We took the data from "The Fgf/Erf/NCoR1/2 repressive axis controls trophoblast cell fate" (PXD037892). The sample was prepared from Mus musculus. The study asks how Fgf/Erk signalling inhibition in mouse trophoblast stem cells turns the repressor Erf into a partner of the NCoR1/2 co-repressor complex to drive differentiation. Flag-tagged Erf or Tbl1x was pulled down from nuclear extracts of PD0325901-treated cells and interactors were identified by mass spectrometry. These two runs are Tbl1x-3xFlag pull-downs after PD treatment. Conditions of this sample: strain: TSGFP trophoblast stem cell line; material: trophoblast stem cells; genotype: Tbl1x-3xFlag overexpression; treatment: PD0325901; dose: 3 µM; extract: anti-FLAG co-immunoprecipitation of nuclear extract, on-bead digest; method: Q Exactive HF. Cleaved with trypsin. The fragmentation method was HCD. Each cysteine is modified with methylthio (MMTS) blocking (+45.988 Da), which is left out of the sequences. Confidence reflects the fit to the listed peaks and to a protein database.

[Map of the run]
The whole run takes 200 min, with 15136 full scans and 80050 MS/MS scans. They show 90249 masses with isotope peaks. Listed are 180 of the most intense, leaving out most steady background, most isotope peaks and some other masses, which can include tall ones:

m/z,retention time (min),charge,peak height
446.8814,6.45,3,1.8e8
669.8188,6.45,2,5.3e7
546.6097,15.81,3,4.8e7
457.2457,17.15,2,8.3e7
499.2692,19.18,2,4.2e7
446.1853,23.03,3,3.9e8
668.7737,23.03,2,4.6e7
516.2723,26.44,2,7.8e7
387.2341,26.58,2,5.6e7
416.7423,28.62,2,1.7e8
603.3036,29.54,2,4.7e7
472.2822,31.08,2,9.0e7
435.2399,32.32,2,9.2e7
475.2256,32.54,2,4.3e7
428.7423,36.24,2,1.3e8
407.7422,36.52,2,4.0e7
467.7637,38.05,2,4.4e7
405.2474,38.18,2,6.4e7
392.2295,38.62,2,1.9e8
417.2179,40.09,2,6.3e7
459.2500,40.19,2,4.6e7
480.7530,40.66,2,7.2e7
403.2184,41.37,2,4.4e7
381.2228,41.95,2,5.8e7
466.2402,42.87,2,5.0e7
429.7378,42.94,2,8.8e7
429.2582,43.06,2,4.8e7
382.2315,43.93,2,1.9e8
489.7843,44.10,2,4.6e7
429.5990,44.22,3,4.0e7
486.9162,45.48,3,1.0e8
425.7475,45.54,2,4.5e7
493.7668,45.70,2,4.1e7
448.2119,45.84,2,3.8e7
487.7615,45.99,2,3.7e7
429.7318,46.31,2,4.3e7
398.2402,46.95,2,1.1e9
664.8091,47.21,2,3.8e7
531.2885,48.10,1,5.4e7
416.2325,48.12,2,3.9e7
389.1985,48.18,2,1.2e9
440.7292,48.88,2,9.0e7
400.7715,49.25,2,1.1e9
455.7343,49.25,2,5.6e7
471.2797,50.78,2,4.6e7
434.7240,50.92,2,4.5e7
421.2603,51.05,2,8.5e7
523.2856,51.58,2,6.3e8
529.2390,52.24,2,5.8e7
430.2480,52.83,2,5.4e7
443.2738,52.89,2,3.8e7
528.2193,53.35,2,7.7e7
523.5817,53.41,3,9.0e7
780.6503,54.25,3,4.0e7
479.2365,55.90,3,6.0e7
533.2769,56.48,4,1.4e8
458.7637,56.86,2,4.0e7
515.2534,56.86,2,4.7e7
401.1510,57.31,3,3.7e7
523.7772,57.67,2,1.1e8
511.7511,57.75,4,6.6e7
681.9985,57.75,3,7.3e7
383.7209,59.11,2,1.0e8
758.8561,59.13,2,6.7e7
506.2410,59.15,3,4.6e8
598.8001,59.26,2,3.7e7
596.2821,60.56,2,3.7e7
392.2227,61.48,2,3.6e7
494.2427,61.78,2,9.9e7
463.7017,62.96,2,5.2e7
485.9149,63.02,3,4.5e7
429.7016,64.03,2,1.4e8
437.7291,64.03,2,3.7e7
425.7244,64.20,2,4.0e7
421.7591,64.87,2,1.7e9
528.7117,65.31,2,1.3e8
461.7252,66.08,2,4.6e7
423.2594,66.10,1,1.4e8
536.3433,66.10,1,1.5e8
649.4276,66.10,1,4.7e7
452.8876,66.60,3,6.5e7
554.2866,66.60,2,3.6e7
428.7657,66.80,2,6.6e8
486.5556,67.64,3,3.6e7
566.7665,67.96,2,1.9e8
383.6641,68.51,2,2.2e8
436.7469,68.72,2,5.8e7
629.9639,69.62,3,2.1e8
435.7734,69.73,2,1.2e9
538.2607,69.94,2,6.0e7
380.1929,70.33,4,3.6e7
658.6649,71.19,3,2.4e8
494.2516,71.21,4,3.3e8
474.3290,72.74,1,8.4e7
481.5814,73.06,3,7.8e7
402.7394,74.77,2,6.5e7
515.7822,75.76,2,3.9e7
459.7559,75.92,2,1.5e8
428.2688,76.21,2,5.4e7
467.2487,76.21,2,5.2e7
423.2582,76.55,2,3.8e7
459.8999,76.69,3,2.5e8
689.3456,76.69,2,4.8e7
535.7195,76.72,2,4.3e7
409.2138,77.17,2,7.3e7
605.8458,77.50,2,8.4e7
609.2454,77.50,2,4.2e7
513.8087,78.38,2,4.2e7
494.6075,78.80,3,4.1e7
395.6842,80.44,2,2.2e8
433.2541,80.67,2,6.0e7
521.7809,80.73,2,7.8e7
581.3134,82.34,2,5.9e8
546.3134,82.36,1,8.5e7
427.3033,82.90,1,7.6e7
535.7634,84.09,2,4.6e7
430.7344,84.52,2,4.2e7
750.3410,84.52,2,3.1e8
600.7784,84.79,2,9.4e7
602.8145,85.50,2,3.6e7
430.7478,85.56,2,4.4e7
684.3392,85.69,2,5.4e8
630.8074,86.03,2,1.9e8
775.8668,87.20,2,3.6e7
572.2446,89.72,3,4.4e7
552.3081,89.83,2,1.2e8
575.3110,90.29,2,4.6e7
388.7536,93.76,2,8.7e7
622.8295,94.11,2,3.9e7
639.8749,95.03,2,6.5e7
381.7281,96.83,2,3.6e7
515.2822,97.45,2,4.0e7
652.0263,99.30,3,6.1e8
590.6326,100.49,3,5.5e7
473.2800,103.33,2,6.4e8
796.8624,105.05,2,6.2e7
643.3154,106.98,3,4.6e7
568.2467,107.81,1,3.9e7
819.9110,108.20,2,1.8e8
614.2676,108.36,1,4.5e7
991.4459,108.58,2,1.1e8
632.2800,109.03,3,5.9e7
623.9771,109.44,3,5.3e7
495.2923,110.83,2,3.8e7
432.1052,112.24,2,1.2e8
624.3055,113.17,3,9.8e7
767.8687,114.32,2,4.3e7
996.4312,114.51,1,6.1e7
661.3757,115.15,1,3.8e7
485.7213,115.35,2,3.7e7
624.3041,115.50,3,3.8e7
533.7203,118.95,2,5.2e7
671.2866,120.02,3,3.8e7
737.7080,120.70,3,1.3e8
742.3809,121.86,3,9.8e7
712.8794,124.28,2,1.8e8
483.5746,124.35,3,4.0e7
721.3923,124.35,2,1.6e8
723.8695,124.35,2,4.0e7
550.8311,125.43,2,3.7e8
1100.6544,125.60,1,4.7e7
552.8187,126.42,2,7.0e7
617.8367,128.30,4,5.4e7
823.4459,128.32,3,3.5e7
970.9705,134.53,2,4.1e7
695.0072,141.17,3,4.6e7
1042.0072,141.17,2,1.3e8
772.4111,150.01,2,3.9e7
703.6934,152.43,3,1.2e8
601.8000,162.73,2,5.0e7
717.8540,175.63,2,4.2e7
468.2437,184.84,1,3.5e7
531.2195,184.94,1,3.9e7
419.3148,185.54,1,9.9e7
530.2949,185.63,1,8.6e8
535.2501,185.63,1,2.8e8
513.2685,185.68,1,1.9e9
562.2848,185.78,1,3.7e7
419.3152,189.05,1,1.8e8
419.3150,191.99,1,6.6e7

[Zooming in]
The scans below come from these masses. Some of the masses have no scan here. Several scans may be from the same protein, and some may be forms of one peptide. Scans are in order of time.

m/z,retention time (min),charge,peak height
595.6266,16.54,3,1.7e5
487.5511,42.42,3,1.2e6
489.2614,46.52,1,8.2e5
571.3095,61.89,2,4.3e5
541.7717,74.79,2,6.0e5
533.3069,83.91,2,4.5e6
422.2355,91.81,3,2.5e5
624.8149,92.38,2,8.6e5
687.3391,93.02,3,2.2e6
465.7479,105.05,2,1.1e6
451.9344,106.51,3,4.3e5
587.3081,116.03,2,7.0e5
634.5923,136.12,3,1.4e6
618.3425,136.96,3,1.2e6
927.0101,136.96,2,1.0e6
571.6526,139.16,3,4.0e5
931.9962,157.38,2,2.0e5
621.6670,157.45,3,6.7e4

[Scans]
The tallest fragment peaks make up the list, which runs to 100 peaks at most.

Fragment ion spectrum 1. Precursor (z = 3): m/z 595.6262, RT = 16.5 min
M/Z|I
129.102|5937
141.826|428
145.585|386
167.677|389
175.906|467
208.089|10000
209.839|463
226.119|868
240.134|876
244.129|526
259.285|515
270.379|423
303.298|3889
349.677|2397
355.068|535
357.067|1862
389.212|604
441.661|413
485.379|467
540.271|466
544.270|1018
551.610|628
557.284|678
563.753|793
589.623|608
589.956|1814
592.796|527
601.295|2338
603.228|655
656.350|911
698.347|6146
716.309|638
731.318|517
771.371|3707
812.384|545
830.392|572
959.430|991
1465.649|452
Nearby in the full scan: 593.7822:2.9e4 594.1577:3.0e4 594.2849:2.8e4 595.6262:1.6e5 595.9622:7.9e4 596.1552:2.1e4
Possible sequences:
#1 DKDDEKVEKPPDNQK - high, 99%
Fragment matches:
129.102	y1-18
226.119	b2-18
244.129	b2
349.677	y6(2+)
389.212	y3
544.270	b9(2+)
557.284	y14(3+)
589.623	parent-18(3+)
589.956	parent-17(3+)
592.796	b10(2+)
601.295	y5
603.228	b5
656.350	y11(2+)
698.347	y6
731.318	b6
771.371	y13(2+)
812.384	b7-18
830.392	b7
959.430	b8

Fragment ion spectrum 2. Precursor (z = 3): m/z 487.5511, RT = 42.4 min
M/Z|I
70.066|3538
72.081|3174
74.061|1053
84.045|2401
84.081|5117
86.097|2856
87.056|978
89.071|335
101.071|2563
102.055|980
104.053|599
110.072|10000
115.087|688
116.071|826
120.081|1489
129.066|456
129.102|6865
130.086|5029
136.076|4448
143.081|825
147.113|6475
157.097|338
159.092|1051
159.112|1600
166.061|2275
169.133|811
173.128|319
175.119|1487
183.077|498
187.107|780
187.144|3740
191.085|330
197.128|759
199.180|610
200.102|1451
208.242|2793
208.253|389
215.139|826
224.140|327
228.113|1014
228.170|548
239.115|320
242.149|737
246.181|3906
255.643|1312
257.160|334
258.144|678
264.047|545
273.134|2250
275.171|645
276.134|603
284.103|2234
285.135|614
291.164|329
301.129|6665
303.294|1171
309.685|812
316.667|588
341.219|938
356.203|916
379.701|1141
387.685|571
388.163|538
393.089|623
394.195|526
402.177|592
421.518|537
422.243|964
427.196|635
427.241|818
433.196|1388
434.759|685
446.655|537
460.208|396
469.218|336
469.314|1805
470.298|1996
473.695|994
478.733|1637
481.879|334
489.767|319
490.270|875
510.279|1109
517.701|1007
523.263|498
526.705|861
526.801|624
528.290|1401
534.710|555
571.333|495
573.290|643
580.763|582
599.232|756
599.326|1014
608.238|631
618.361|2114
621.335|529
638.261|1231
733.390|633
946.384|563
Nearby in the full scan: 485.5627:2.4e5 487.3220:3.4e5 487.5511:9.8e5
Possible sequences:
#1 YHTINGHNCEVK - high, 99%
Fragment matches:
72.081	Imm-V
74.061	y1(2+)
84.045	Imm-E-18
84.081	Imm-K-17
86.097	Imm-L/I
87.056	Imm-N
102.055	Imm-E
110.072	Imm-H
129.102	y1-18
130.086	y1-17
136.076	Imm-Y
147.113	y1
228.170	y2-18
246.181	y2
273.134	a2
301.129	b2
388.163	y6(2+)
393.089	internal NCE
402.177	b3
433.196	y11(3+)
460.208	b8-18(2+)
469.218	b8(2+)
473.695	y8(2+)
481.879	parent-17(3+)
534.710	b9-18(2+)
580.763	y10(2+)
599.232	b10-18(2+)
608.238	b10(2+)
638.261	y5
946.384	y8

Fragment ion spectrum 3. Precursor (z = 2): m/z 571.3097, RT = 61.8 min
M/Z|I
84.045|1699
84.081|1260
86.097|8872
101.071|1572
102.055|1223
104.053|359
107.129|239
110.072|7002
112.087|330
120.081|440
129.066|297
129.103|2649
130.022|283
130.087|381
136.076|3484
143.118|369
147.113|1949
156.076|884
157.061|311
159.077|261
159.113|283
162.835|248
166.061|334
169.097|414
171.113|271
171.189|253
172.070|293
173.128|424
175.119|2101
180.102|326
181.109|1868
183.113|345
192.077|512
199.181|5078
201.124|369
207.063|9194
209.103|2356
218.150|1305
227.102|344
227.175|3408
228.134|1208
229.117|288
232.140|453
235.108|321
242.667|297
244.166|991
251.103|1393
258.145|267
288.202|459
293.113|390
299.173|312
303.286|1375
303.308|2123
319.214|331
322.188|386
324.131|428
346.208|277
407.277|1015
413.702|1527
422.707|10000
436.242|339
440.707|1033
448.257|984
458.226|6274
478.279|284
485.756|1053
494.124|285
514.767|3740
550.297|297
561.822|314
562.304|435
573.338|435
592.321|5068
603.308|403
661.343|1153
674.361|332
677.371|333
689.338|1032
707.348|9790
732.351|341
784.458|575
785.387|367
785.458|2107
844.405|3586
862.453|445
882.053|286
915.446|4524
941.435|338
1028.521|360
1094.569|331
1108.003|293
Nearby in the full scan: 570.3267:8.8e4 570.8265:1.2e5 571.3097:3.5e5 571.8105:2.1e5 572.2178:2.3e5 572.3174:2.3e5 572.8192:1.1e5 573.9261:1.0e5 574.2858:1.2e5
Possible sequences:
#1 ILAHN[+0.9840]NFVGR - high, 99%
Fragment matches:
86.097	Imm-L/I
110.072	Imm-H
112.087	Imm-R-17
120.081	Imm-F
175.119	y1
181.109	internal AH-28
199.181	a2
209.103	internal AH
227.175	b2
232.140	y2
322.188	internal LAH
324.131	internal AHN[+0.9840]
422.707	y7(2+)
458.226	y8(2+)
478.279	y4
514.767	y9(2+)
550.297	b5
562.304	parent-18(2+)
592.321	y5
707.348	y6
844.405	y7
915.446	y8
1028.521	y9

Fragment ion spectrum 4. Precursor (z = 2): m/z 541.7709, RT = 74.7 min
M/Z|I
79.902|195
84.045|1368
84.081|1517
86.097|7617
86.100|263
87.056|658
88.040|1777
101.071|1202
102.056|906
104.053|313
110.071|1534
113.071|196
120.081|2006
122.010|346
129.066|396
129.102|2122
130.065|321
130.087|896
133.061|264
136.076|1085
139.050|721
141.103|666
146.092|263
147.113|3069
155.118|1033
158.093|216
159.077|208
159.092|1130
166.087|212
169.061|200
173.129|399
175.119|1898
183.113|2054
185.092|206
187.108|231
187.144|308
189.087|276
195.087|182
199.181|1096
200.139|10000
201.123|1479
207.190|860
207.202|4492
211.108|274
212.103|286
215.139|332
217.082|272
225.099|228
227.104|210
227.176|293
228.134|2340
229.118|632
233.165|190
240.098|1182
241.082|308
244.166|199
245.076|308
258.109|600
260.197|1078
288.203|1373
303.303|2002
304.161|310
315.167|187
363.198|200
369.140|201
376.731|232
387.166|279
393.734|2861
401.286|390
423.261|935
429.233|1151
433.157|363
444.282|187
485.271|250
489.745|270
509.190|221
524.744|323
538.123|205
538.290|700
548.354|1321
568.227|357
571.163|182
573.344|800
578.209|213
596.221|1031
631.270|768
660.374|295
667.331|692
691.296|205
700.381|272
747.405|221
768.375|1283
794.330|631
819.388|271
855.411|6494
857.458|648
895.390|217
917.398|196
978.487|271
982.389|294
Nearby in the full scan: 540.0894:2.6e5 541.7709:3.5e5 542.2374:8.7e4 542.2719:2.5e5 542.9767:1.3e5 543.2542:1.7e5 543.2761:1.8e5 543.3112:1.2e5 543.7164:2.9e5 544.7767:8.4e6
Possible sequences:
#1 NLSTEDYIK - high, 99%
Fragment matches:
84.045	Imm-E-18
84.081	Imm-K-17
86.097	Imm-L/I
87.056	a1
88.040	Imm-D
102.056	Imm-E
129.102	y1-18
130.087	y1-17
136.076	Imm-Y
147.113	y1
200.139	a2
211.108	b2-17
228.134	b2
260.197	y2
315.167	b3
423.261	y3
433.157	internal STED
509.190	internal TEDY
538.290	y4
667.331	y5
768.375	y6
855.411	y7

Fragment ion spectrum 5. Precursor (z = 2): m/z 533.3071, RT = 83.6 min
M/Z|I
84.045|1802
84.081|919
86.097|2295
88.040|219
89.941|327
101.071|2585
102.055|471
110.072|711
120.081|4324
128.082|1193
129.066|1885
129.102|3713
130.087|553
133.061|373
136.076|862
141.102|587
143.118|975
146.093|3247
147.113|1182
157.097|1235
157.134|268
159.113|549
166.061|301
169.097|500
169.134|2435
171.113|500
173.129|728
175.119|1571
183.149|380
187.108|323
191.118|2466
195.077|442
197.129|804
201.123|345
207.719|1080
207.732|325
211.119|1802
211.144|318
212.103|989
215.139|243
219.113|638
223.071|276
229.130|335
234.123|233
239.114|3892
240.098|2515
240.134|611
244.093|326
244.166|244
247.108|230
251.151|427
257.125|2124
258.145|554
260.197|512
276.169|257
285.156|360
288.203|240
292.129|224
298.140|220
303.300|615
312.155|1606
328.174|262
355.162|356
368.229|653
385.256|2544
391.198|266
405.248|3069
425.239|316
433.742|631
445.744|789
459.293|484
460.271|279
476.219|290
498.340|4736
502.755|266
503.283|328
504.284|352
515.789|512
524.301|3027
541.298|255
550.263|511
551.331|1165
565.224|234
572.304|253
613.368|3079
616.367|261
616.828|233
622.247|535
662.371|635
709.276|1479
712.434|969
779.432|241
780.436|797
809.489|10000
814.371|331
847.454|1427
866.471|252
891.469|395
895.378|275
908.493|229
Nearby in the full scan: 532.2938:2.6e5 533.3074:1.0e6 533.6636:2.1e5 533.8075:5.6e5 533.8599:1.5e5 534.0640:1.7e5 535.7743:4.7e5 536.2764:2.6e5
Possible sequences:
#1 QQPVDIPLR - high, 99%
Fragment matches:
84.045	Imm-Q-17
86.097	Imm-L/I
88.040	Imm-D
101.071	a1
169.134	internal PV-28
175.119	y1
183.149	internal IP-28
197.129	internal PV
211.144	internal IP
229.130	a2
239.114	b2-18
240.098	b2-17
257.125	b2
288.203	y2
312.155	internal PVD
368.229	y3-17
385.256	y3
405.248	y7(2+)
425.239	internal PVDI
460.271	y8-18(2+)
498.340	y4
524.301	parent-18(2+)
550.263	b5-18
613.368	y5
712.434	y6
809.489	y7

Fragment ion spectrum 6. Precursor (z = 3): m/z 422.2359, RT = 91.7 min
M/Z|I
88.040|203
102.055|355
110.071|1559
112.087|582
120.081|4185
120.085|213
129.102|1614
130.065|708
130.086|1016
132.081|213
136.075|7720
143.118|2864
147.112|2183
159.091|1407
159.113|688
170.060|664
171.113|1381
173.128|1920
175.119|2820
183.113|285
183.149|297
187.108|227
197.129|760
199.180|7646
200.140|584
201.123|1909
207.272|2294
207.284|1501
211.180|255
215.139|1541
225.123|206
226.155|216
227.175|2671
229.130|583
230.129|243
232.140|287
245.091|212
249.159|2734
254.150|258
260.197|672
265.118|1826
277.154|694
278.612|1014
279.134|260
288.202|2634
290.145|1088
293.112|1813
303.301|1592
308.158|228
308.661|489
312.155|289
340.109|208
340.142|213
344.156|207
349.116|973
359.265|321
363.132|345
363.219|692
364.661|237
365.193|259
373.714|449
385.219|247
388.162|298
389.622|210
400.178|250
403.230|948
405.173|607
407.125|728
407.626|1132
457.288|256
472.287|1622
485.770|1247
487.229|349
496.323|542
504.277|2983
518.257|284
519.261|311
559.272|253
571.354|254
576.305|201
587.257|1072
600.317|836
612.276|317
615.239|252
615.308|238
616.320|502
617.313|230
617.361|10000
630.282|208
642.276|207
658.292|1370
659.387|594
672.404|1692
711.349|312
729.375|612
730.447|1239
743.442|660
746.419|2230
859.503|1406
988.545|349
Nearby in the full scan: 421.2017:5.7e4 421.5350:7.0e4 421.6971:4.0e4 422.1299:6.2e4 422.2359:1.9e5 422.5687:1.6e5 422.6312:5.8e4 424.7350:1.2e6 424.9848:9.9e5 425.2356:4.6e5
Possible sequences:
#1 LYELSYHVIK - high, 99%
Fragment matches:
102.055	Imm-E
110.071	Imm-H
129.102	y1-18
130.086	y1-17
136.075	Imm-Y
147.112	y1
249.159	a2
260.197	y2
277.154	b2
359.265	y3
373.714	y6(2+)
388.162	internal SYH
485.770	y8-18(2+)
487.229	internal SYHV
496.323	y4
576.305	y9(2+)
659.387	y5
746.419	y6
859.503	y7
988.545	y8

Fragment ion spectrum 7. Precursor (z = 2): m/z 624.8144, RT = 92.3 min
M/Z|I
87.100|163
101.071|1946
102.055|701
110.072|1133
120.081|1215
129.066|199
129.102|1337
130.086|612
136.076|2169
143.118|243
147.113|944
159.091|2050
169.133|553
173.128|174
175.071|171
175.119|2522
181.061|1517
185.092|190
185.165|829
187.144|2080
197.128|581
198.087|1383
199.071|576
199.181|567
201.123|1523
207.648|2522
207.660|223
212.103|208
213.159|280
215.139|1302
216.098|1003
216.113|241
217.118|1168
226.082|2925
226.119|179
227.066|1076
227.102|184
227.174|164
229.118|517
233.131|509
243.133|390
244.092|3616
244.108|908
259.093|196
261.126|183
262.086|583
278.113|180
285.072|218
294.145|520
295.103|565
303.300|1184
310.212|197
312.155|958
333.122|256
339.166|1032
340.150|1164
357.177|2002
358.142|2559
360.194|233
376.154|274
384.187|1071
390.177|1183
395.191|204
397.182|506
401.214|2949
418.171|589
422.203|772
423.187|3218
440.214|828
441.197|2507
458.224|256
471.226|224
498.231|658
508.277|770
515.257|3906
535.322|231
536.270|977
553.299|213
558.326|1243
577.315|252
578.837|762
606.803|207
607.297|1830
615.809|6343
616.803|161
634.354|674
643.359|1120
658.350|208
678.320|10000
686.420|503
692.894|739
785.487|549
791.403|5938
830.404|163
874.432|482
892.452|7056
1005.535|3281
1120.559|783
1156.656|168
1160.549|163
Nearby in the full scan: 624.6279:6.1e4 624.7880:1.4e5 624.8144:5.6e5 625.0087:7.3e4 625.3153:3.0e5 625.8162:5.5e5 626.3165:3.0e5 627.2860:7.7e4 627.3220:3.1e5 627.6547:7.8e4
Possible sequences:
#1 QDLTLYNPER - high, 99%
Fragment matches:
101.071	a1
102.055	Imm-E
136.076	Imm-Y
175.119	y1
187.144	internal LT-28
197.128	internal LT-18
201.123	internal DL-28
212.103	internal NP
215.139	internal LT
216.098	a2
226.082	b2-18
227.066	b2-17
227.102	internal PE
229.118	internal DL
244.092	b2
278.113	internal YN
339.166	b3-18
340.150	b3-17
357.177	b3
384.187	y3-17
401.214	y3
440.214	b4-18
441.197	b4-17
458.224	b4
498.231	y4-17
515.257	y4
553.299	b5-18
615.809	parent-18(2+)
678.320	y5
791.403	y6
830.404	b7-18
874.432	y7-18
892.452	y7
1005.535	y8
1120.559	y9

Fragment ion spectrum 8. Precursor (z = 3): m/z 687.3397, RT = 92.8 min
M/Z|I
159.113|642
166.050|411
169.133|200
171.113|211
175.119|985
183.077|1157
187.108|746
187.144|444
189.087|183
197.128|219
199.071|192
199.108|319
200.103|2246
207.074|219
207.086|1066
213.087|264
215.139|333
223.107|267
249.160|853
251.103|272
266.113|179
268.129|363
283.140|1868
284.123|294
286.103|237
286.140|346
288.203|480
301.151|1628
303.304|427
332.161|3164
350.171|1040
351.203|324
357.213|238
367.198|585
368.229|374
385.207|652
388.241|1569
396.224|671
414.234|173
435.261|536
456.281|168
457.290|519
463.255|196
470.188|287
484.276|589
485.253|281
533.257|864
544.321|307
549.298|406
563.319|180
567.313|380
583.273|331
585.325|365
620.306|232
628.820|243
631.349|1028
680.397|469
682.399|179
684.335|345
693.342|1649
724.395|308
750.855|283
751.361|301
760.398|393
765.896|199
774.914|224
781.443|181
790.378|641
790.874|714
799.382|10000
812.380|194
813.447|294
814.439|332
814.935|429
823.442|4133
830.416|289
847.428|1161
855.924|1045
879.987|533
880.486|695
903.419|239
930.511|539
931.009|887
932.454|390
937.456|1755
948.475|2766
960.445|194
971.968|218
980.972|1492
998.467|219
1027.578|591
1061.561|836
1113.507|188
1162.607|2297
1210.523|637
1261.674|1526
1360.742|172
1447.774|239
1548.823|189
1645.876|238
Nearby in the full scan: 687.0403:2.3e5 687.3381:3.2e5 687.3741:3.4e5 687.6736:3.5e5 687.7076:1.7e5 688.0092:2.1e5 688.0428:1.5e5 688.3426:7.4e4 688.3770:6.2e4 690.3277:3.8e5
Possible sequences:
#1 VSYIPDEQITQGPEN[+0.9840]GRR - fairly high, 90%
Fragment matches:
159.113	a2
175.119	y1
187.108	b2
266.113	internal GPE-18
283.140	internal QGP
284.123	internal GPE
332.161	b3-18
350.171	b3
388.241	y3
435.261	a4
463.255	b4
470.188	internal PDEQ
583.273	internal PDEQI
620.306	y11-17(2+)
628.820	y11(2+)
684.335	y12-18(2+)
693.342	y12(2+)
750.855	y13(2+)
751.361	y13(2+) isotope
790.378	y14-18(2+)
790.874	y14-17(2+)
799.382	y14(2+)
855.924	y15(2+)
937.456	y16(2+)
971.968	y17-18(2+)
980.972	y17(2+)
998.467	y9-17

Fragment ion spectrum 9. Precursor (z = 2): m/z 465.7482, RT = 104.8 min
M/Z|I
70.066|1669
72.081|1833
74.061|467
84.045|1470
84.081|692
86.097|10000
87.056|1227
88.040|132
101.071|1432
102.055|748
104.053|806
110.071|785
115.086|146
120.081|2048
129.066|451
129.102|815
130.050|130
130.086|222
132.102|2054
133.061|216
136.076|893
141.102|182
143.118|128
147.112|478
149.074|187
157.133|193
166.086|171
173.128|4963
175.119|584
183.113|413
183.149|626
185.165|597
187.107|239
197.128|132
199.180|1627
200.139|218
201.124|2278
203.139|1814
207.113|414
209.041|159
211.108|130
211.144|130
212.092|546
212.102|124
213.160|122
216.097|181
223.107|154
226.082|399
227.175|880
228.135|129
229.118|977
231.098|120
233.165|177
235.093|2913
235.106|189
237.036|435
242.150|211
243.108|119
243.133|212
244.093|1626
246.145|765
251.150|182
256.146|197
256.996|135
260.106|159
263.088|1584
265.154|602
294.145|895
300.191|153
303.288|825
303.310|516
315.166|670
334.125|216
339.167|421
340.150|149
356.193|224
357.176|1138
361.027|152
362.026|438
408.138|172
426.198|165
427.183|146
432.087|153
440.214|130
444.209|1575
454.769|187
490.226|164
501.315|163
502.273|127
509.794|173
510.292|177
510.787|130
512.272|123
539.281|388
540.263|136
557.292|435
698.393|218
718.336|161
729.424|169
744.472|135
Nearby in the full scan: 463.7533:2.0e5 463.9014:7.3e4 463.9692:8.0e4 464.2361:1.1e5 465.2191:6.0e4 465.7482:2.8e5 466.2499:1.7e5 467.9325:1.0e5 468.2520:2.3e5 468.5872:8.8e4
Possible sequences:
#1 TVNELQNL - high, 99%
Fragment matches:
72.081	Imm-V
74.061	a1
84.045	Imm-E-18
86.097	Imm-L/I
87.056	Imm-N
101.071	Imm-Q
102.055	Imm-E
132.102	y1
173.128	a2
183.113	b2-18
201.124	b2
216.097	internal NE-28
226.082	internal NE-18
228.135	y2-18
229.118	y2-17
242.150	internal LQ
243.108	internal QN
243.133	internal EL
244.093	internal NE
246.145	y2
315.166	b3
356.193	y3-18
357.176	y3-17
426.198	b4-18
427.183	b4-17
444.209	b4
539.281	b5-18
540.263	b5-17
557.292	b5

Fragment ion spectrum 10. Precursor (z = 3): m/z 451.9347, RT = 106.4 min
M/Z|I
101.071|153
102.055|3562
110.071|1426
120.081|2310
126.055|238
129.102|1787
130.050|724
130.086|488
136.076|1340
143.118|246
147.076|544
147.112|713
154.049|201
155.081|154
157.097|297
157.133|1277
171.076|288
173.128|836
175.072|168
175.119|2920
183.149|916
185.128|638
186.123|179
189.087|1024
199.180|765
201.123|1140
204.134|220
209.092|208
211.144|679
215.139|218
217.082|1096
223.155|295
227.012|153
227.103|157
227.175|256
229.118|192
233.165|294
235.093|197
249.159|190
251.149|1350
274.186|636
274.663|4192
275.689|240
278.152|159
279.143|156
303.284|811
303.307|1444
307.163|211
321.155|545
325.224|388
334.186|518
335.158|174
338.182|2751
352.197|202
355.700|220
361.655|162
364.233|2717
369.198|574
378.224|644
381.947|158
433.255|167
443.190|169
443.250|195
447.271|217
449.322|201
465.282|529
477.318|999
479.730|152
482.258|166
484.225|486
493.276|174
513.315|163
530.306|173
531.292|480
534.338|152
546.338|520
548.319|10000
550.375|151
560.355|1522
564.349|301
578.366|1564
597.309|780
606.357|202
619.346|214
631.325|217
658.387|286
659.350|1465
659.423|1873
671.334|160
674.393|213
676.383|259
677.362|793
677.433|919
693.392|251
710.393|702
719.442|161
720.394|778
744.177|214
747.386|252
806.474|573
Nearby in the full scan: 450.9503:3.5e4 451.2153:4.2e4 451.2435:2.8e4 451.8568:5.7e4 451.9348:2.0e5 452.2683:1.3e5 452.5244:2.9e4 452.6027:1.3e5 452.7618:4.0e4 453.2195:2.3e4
Possible sequences:
#1 LIHITVEPLYR - high, 99%
Fragment matches:
102.055	Imm-E
110.071	Imm-H
136.076	Imm-Y
173.128	internal TV-28
175.119	y1
183.149	internal PL-28
199.180	a2
201.123	internal TV
209.092	internal EP-18
211.144	internal PL
215.139	internal IT
223.155	internal IH-28
227.103	internal EP
227.175	b2
229.118	internal VE
251.149	internal IH
274.663	y4(2+)
321.155	y2-17
334.186	internal HIT-18
338.182	y2
352.197	internal HIT
364.233	b3
433.255	y3-18
443.250	internal ITVE
449.322	a4
465.282	internal IHIT
477.318	b4
530.306	y4-18
531.292	y4-17
548.319	y4
560.355	b5-18
578.366	b5
659.350	y5-18
659.423	b6-18
677.362	y5
677.433	b6
806.474	b7

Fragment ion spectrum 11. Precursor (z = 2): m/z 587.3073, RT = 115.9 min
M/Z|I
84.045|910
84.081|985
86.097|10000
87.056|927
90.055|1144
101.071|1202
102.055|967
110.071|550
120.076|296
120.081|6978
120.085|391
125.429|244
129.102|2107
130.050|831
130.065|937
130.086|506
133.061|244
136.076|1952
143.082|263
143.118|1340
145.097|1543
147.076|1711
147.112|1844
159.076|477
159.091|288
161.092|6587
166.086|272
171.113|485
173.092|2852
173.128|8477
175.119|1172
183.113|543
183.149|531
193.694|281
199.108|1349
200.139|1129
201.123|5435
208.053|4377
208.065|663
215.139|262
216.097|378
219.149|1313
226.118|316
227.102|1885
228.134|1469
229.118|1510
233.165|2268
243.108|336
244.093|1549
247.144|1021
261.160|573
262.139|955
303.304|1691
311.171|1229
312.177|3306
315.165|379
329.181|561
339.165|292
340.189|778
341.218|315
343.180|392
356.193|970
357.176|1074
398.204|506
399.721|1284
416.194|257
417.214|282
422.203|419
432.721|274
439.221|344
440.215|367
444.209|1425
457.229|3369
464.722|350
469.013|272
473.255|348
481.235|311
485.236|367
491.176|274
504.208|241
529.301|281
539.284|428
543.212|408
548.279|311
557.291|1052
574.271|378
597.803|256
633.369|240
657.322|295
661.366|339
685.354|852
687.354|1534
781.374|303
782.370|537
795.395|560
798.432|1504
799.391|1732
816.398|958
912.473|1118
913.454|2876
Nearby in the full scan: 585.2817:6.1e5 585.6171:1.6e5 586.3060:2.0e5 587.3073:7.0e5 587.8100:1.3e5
Against scan 9, the neutral mass is about 243.12 Da heavier. Recurring here: that scan's b2, b3, b4 and b5.
Possible sequences:
#1 TVNELQNLTAA - high, 99%
Fragment matches:
84.045	Imm-E-18
86.097	Imm-L/I
87.056	Imm-N
90.055	y1
101.071	Imm-Q
102.055	Imm-E
143.082	y2-18
161.092	y2
173.128	a2
183.113	b2-18
201.123	b2
262.139	y3
311.171	internal NLT-18
315.165	b3
329.181	internal NLT
339.165	internal NEL-18
356.193	internal LQN
357.176	internal NEL
444.209	b4
485.236	internal NELQ
529.301	a5
539.284	b5-18
557.291	b5
685.354	b6
781.374	b7-18
782.370	b7-17
799.391	b7
912.473	b8

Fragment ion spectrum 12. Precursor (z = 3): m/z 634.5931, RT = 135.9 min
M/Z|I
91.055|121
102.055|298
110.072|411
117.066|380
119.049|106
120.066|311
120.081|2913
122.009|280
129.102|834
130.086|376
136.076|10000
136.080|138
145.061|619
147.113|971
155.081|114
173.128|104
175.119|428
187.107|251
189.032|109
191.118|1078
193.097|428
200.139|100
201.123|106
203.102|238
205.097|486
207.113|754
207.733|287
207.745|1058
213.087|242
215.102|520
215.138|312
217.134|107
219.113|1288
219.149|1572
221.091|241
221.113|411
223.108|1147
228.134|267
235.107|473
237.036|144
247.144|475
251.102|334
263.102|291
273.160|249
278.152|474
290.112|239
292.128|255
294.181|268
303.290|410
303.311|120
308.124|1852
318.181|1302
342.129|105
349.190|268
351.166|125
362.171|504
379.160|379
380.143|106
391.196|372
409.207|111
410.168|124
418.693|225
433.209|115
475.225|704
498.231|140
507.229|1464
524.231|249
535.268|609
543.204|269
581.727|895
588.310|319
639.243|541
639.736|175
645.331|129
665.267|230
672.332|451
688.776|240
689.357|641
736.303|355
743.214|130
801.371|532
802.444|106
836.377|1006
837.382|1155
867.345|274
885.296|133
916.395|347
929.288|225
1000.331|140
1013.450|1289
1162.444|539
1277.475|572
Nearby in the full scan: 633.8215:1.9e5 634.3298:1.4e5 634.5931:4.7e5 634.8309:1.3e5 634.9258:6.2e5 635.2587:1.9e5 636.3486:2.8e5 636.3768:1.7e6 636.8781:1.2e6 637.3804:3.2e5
Possible sequences:
#1 SGYAFVDCPDEHWAMK - high, 99%
Fragment matches:
102.055	Imm-E
110.072	Imm-H
117.066	a2
120.081	Imm-F
129.102	y1-18
130.086	y1-17
136.076	Imm-Y
145.061	b2
147.113	y1
187.107	internal VD-28
191.118	internal AF-28
193.097	internal GY-28
207.113	internal YA-28
213.087	internal PD
215.102	internal VD
219.113	internal AF
219.149	internal FV-28
221.091	internal GY
235.107	internal YA
247.144	internal FV
278.152	y2
290.112	b3-18
292.128	internal GYA
308.124	b3
318.181	internal AFV
342.129	internal PDE
349.190	y3
351.166	a4
362.171	internal FVD
379.160	b4
433.209	internal AFVD
507.229	y8(2+)
535.268	y4
581.727	y9(2+)
639.243	y10(2+)
665.267	internal PDEHW
672.332	y5
688.776	y11(2+)
736.303	internal PDEHWA
801.371	y6
916.395	y7
1013.450	y8
1162.444	y9
1277.475	y10

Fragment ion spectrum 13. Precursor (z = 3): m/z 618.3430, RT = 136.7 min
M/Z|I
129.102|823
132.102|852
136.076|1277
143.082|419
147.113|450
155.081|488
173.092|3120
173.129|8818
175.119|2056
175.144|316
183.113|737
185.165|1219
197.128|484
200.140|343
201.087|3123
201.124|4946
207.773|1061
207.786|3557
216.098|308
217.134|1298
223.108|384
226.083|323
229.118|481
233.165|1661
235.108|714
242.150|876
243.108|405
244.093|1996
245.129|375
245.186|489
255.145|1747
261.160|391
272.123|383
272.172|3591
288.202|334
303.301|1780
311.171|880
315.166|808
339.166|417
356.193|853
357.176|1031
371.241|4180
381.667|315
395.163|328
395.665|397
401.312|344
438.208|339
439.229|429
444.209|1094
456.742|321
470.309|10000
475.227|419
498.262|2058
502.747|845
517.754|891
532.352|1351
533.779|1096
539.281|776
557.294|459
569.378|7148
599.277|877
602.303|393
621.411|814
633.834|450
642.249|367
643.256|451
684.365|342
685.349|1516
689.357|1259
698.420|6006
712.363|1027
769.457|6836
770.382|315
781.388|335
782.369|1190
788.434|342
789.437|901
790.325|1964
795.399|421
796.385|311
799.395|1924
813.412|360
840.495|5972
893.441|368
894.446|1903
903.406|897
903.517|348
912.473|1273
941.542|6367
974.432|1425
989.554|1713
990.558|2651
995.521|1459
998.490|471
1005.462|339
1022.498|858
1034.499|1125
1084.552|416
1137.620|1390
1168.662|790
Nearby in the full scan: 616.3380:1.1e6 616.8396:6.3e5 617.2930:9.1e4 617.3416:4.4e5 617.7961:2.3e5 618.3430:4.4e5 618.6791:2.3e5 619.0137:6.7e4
Compared with scan 11, this peptide measures about 679.41 Da heavier. Recurring here: scan 11's b2, b3, b4, b5, b6, b7 and b8. Shifted by that mass: scan 11's y1 to 769.457 (y7 here), y2 to 840.495 (y8 here), y3 to 941.542 (y9 here).
Possible sequences:
#1 TVNELQNLTAAEVVVPR - high, 99%
Fragment matches:
143.082	internal AA
155.081	internal TA-18
173.092	internal TA
173.129	a2
175.119	y1
183.113	b2-18
197.128	internal VP
201.087	internal AE
201.124	b2
216.098	internal NE-28
226.083	internal NE-18
229.118	internal EV
242.150	internal LQ
243.108	internal QN
244.093	internal NE
255.145	y2-17
272.123	internal AAE
272.172	y2
315.166	b3
339.166	internal NEL-18
356.193	internal LQN
357.176	internal NEL
371.241	y3
444.209	b4
470.309	y4
539.281	b5-18
557.294	b5
569.378	y5
685.349	b6
698.420	y6
769.457	y7
781.388	b7-18
782.369	b7-17
799.395	b7
840.495	y8
912.473	b8
941.542	y9
995.521	b9-18
1168.662	y11

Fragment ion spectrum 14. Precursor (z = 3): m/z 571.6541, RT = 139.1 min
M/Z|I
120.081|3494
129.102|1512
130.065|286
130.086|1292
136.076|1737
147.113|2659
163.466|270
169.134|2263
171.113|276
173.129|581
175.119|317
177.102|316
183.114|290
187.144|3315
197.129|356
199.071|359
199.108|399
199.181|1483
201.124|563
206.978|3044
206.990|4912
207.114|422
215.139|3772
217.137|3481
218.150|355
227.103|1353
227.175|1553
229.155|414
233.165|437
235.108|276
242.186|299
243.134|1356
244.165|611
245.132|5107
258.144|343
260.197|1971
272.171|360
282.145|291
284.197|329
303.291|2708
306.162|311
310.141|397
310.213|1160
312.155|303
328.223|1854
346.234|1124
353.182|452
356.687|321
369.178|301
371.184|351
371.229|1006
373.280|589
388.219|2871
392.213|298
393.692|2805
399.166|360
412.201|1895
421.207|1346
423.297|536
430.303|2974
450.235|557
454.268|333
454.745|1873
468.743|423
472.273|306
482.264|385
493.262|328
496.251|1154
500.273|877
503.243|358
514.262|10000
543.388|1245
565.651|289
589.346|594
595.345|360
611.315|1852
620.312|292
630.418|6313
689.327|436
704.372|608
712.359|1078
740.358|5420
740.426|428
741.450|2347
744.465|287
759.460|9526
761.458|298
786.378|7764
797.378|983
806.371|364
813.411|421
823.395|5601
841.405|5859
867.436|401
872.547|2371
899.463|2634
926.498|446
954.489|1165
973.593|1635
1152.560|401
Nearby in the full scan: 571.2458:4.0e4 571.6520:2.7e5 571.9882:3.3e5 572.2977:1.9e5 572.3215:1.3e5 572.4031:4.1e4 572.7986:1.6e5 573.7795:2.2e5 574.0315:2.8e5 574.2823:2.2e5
Possible sequences:
#1 ERLDPETLESLGLIK - high, 99%
Fragment matches:
129.102	y1-18
130.086	y1-17
147.113	y1
171.113	internal LG
173.129	internal SL-28
183.114	internal SL-18
187.144	y3(2+)
197.129	internal TL-18
199.108	internal PE-28
199.181	internal LI-28
201.124	internal SL
215.139	internal TL
227.103	internal PE
227.175	internal LI
242.186	y2-18
243.134	internal LE
258.144	internal SLG
260.197	y2
284.197	internal LGL
306.162	b5(2+)
371.229	y7-18(2+)
373.280	y3
412.201	b7-18(2+)
421.207	b7(2+)
430.303	y4
468.743	b8-18(2+)
496.251	b4-18
514.262	b4
543.388	y5
565.651	parent-18(3+)
611.315	b5
630.418	y6
712.359	a6
740.358	b6
741.450	y7-18
759.460	y7
813.411	a7
823.395	b7-18
841.405	b7
872.547	y8
926.498	a8
954.489	b8
973.593	y9
1152.560	b10-18
Likely interfering peptide: IMLPWDPSGK (2+, m/z 572.30): b2 245.132, y4 388.219, y5 503.243, y6 689.327, y7 786.378, y8 899.463

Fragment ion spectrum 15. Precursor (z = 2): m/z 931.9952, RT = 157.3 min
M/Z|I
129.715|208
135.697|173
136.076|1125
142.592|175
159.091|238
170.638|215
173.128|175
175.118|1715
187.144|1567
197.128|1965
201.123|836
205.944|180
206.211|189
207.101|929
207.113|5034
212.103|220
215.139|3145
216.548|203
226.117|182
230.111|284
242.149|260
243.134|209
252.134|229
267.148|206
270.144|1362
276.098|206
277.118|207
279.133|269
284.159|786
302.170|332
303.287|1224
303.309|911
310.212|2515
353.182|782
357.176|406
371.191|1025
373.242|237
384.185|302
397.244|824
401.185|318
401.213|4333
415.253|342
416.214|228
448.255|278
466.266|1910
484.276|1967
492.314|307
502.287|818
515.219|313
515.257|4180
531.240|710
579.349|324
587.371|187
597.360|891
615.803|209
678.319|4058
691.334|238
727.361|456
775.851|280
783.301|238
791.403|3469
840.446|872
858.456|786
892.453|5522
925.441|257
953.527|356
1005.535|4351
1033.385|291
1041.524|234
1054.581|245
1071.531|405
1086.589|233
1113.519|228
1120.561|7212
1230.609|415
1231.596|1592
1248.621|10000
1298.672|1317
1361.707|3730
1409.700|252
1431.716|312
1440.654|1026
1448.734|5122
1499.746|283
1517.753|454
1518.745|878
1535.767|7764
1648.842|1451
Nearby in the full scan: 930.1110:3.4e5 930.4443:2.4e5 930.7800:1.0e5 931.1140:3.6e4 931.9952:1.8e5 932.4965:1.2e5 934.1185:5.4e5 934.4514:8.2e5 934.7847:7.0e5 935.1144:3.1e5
Relative to scan 7, the neutral mass is about 614.36 Da heavier. Shared peaks include scan 7's y1, y3, y4, y5, y6, y7, y8 and y9. Moved by the same mass: scan 7's b2 to 858.456 (b8 here).
Possible sequences:
#1 ITISSLQDLTLYNPER - high, 99%
Fragment matches:
136.076	Imm-Y
173.128	internal IS-28
175.118	y1
187.144	a2
197.128	b2-18
201.123	internal IS
212.103	internal NP
215.139	b2
242.149	internal LQ
284.159	internal TIS-18
302.170	internal TIS
310.212	b3-18
357.176	internal LQD
384.185	y3-17
397.244	b4-18
401.213	y3
415.253	b4
416.214	internal SSLQ
484.276	b5-18
502.287	b5
515.257	y4
597.360	b6-18
615.803	y10-18(2+)
678.319	y5
791.403	y6
840.446	b8-18
858.456	b8
892.453	y7
953.527	b9-18
1005.535	y8
1054.581	b10-18
1120.561	y9
1230.609	y10-18
1231.596	y10-17
1248.621	y10
1361.707	y11
1431.716	y12-17
1448.734	y12
1517.753	y13-18
1518.745	y13-17
1535.767	y13
1648.842	y14

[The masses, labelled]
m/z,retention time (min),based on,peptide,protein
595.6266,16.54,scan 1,DKDDEKVEKPPDNQK,Thoc2
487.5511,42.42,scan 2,YHTINGHNCEVK,Hnrnpa3
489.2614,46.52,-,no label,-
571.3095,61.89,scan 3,ILAHN[+0.9840]NFVGR,Igf2bp1 (or a close relative)
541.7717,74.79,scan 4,NLSTEDYIK,Thoc2
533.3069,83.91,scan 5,QQPVDIPLR,Igf2bp1
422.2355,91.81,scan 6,LYELSYHVIK,Thoc2
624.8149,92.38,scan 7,QDLTLYNPER,Igf2bp1
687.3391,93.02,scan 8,VSYIPDEQITQGPEN[+0.9840]GRR,Igf2bp1
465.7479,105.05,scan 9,TVNELQNL,Igf2bp1 (or a close relative)
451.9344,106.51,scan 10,LIHITVEPLYR,Thoc2
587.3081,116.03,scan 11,TVNELQNLTAA,Igf2bp1
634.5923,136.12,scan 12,SGYAFVDCPDEHWAMK,Igf2bp1
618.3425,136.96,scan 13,TVNELQNLTAAEVVVPR,Igf2bp1
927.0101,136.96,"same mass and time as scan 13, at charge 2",TVNELQNLTAAEVVVPR,Igf2bp1
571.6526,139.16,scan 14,ERLDPETLESLGLIK,Thoc2
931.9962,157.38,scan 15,ITISSLQDLTLYNPER,Igf2bp1
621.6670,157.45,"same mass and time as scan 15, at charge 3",ITISSLQDLTLYNPER,Igf2bp1

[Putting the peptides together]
- Scans 1, 4, 6, 10 and 14: 5 peptides of THO complex subunit 2 (Thoc2, B1AZI6). These scans cover residues 49-58, 125-139, 331-345, 386-396 and 787-795 of its 1594 residues.
- Scans 3, 5, 7, 8, 9, 11, 12, 13 and 15: 9 peptides of Insulin-like growth factor 2 mRNA-binding protein 1 (Igf2bp1, O88477). These scans cover residues 37-52, 151-168, 191-199, 281-290, 310-325 and 509-525 of its 577 residues. 2 of the peptides could also come from a close relative.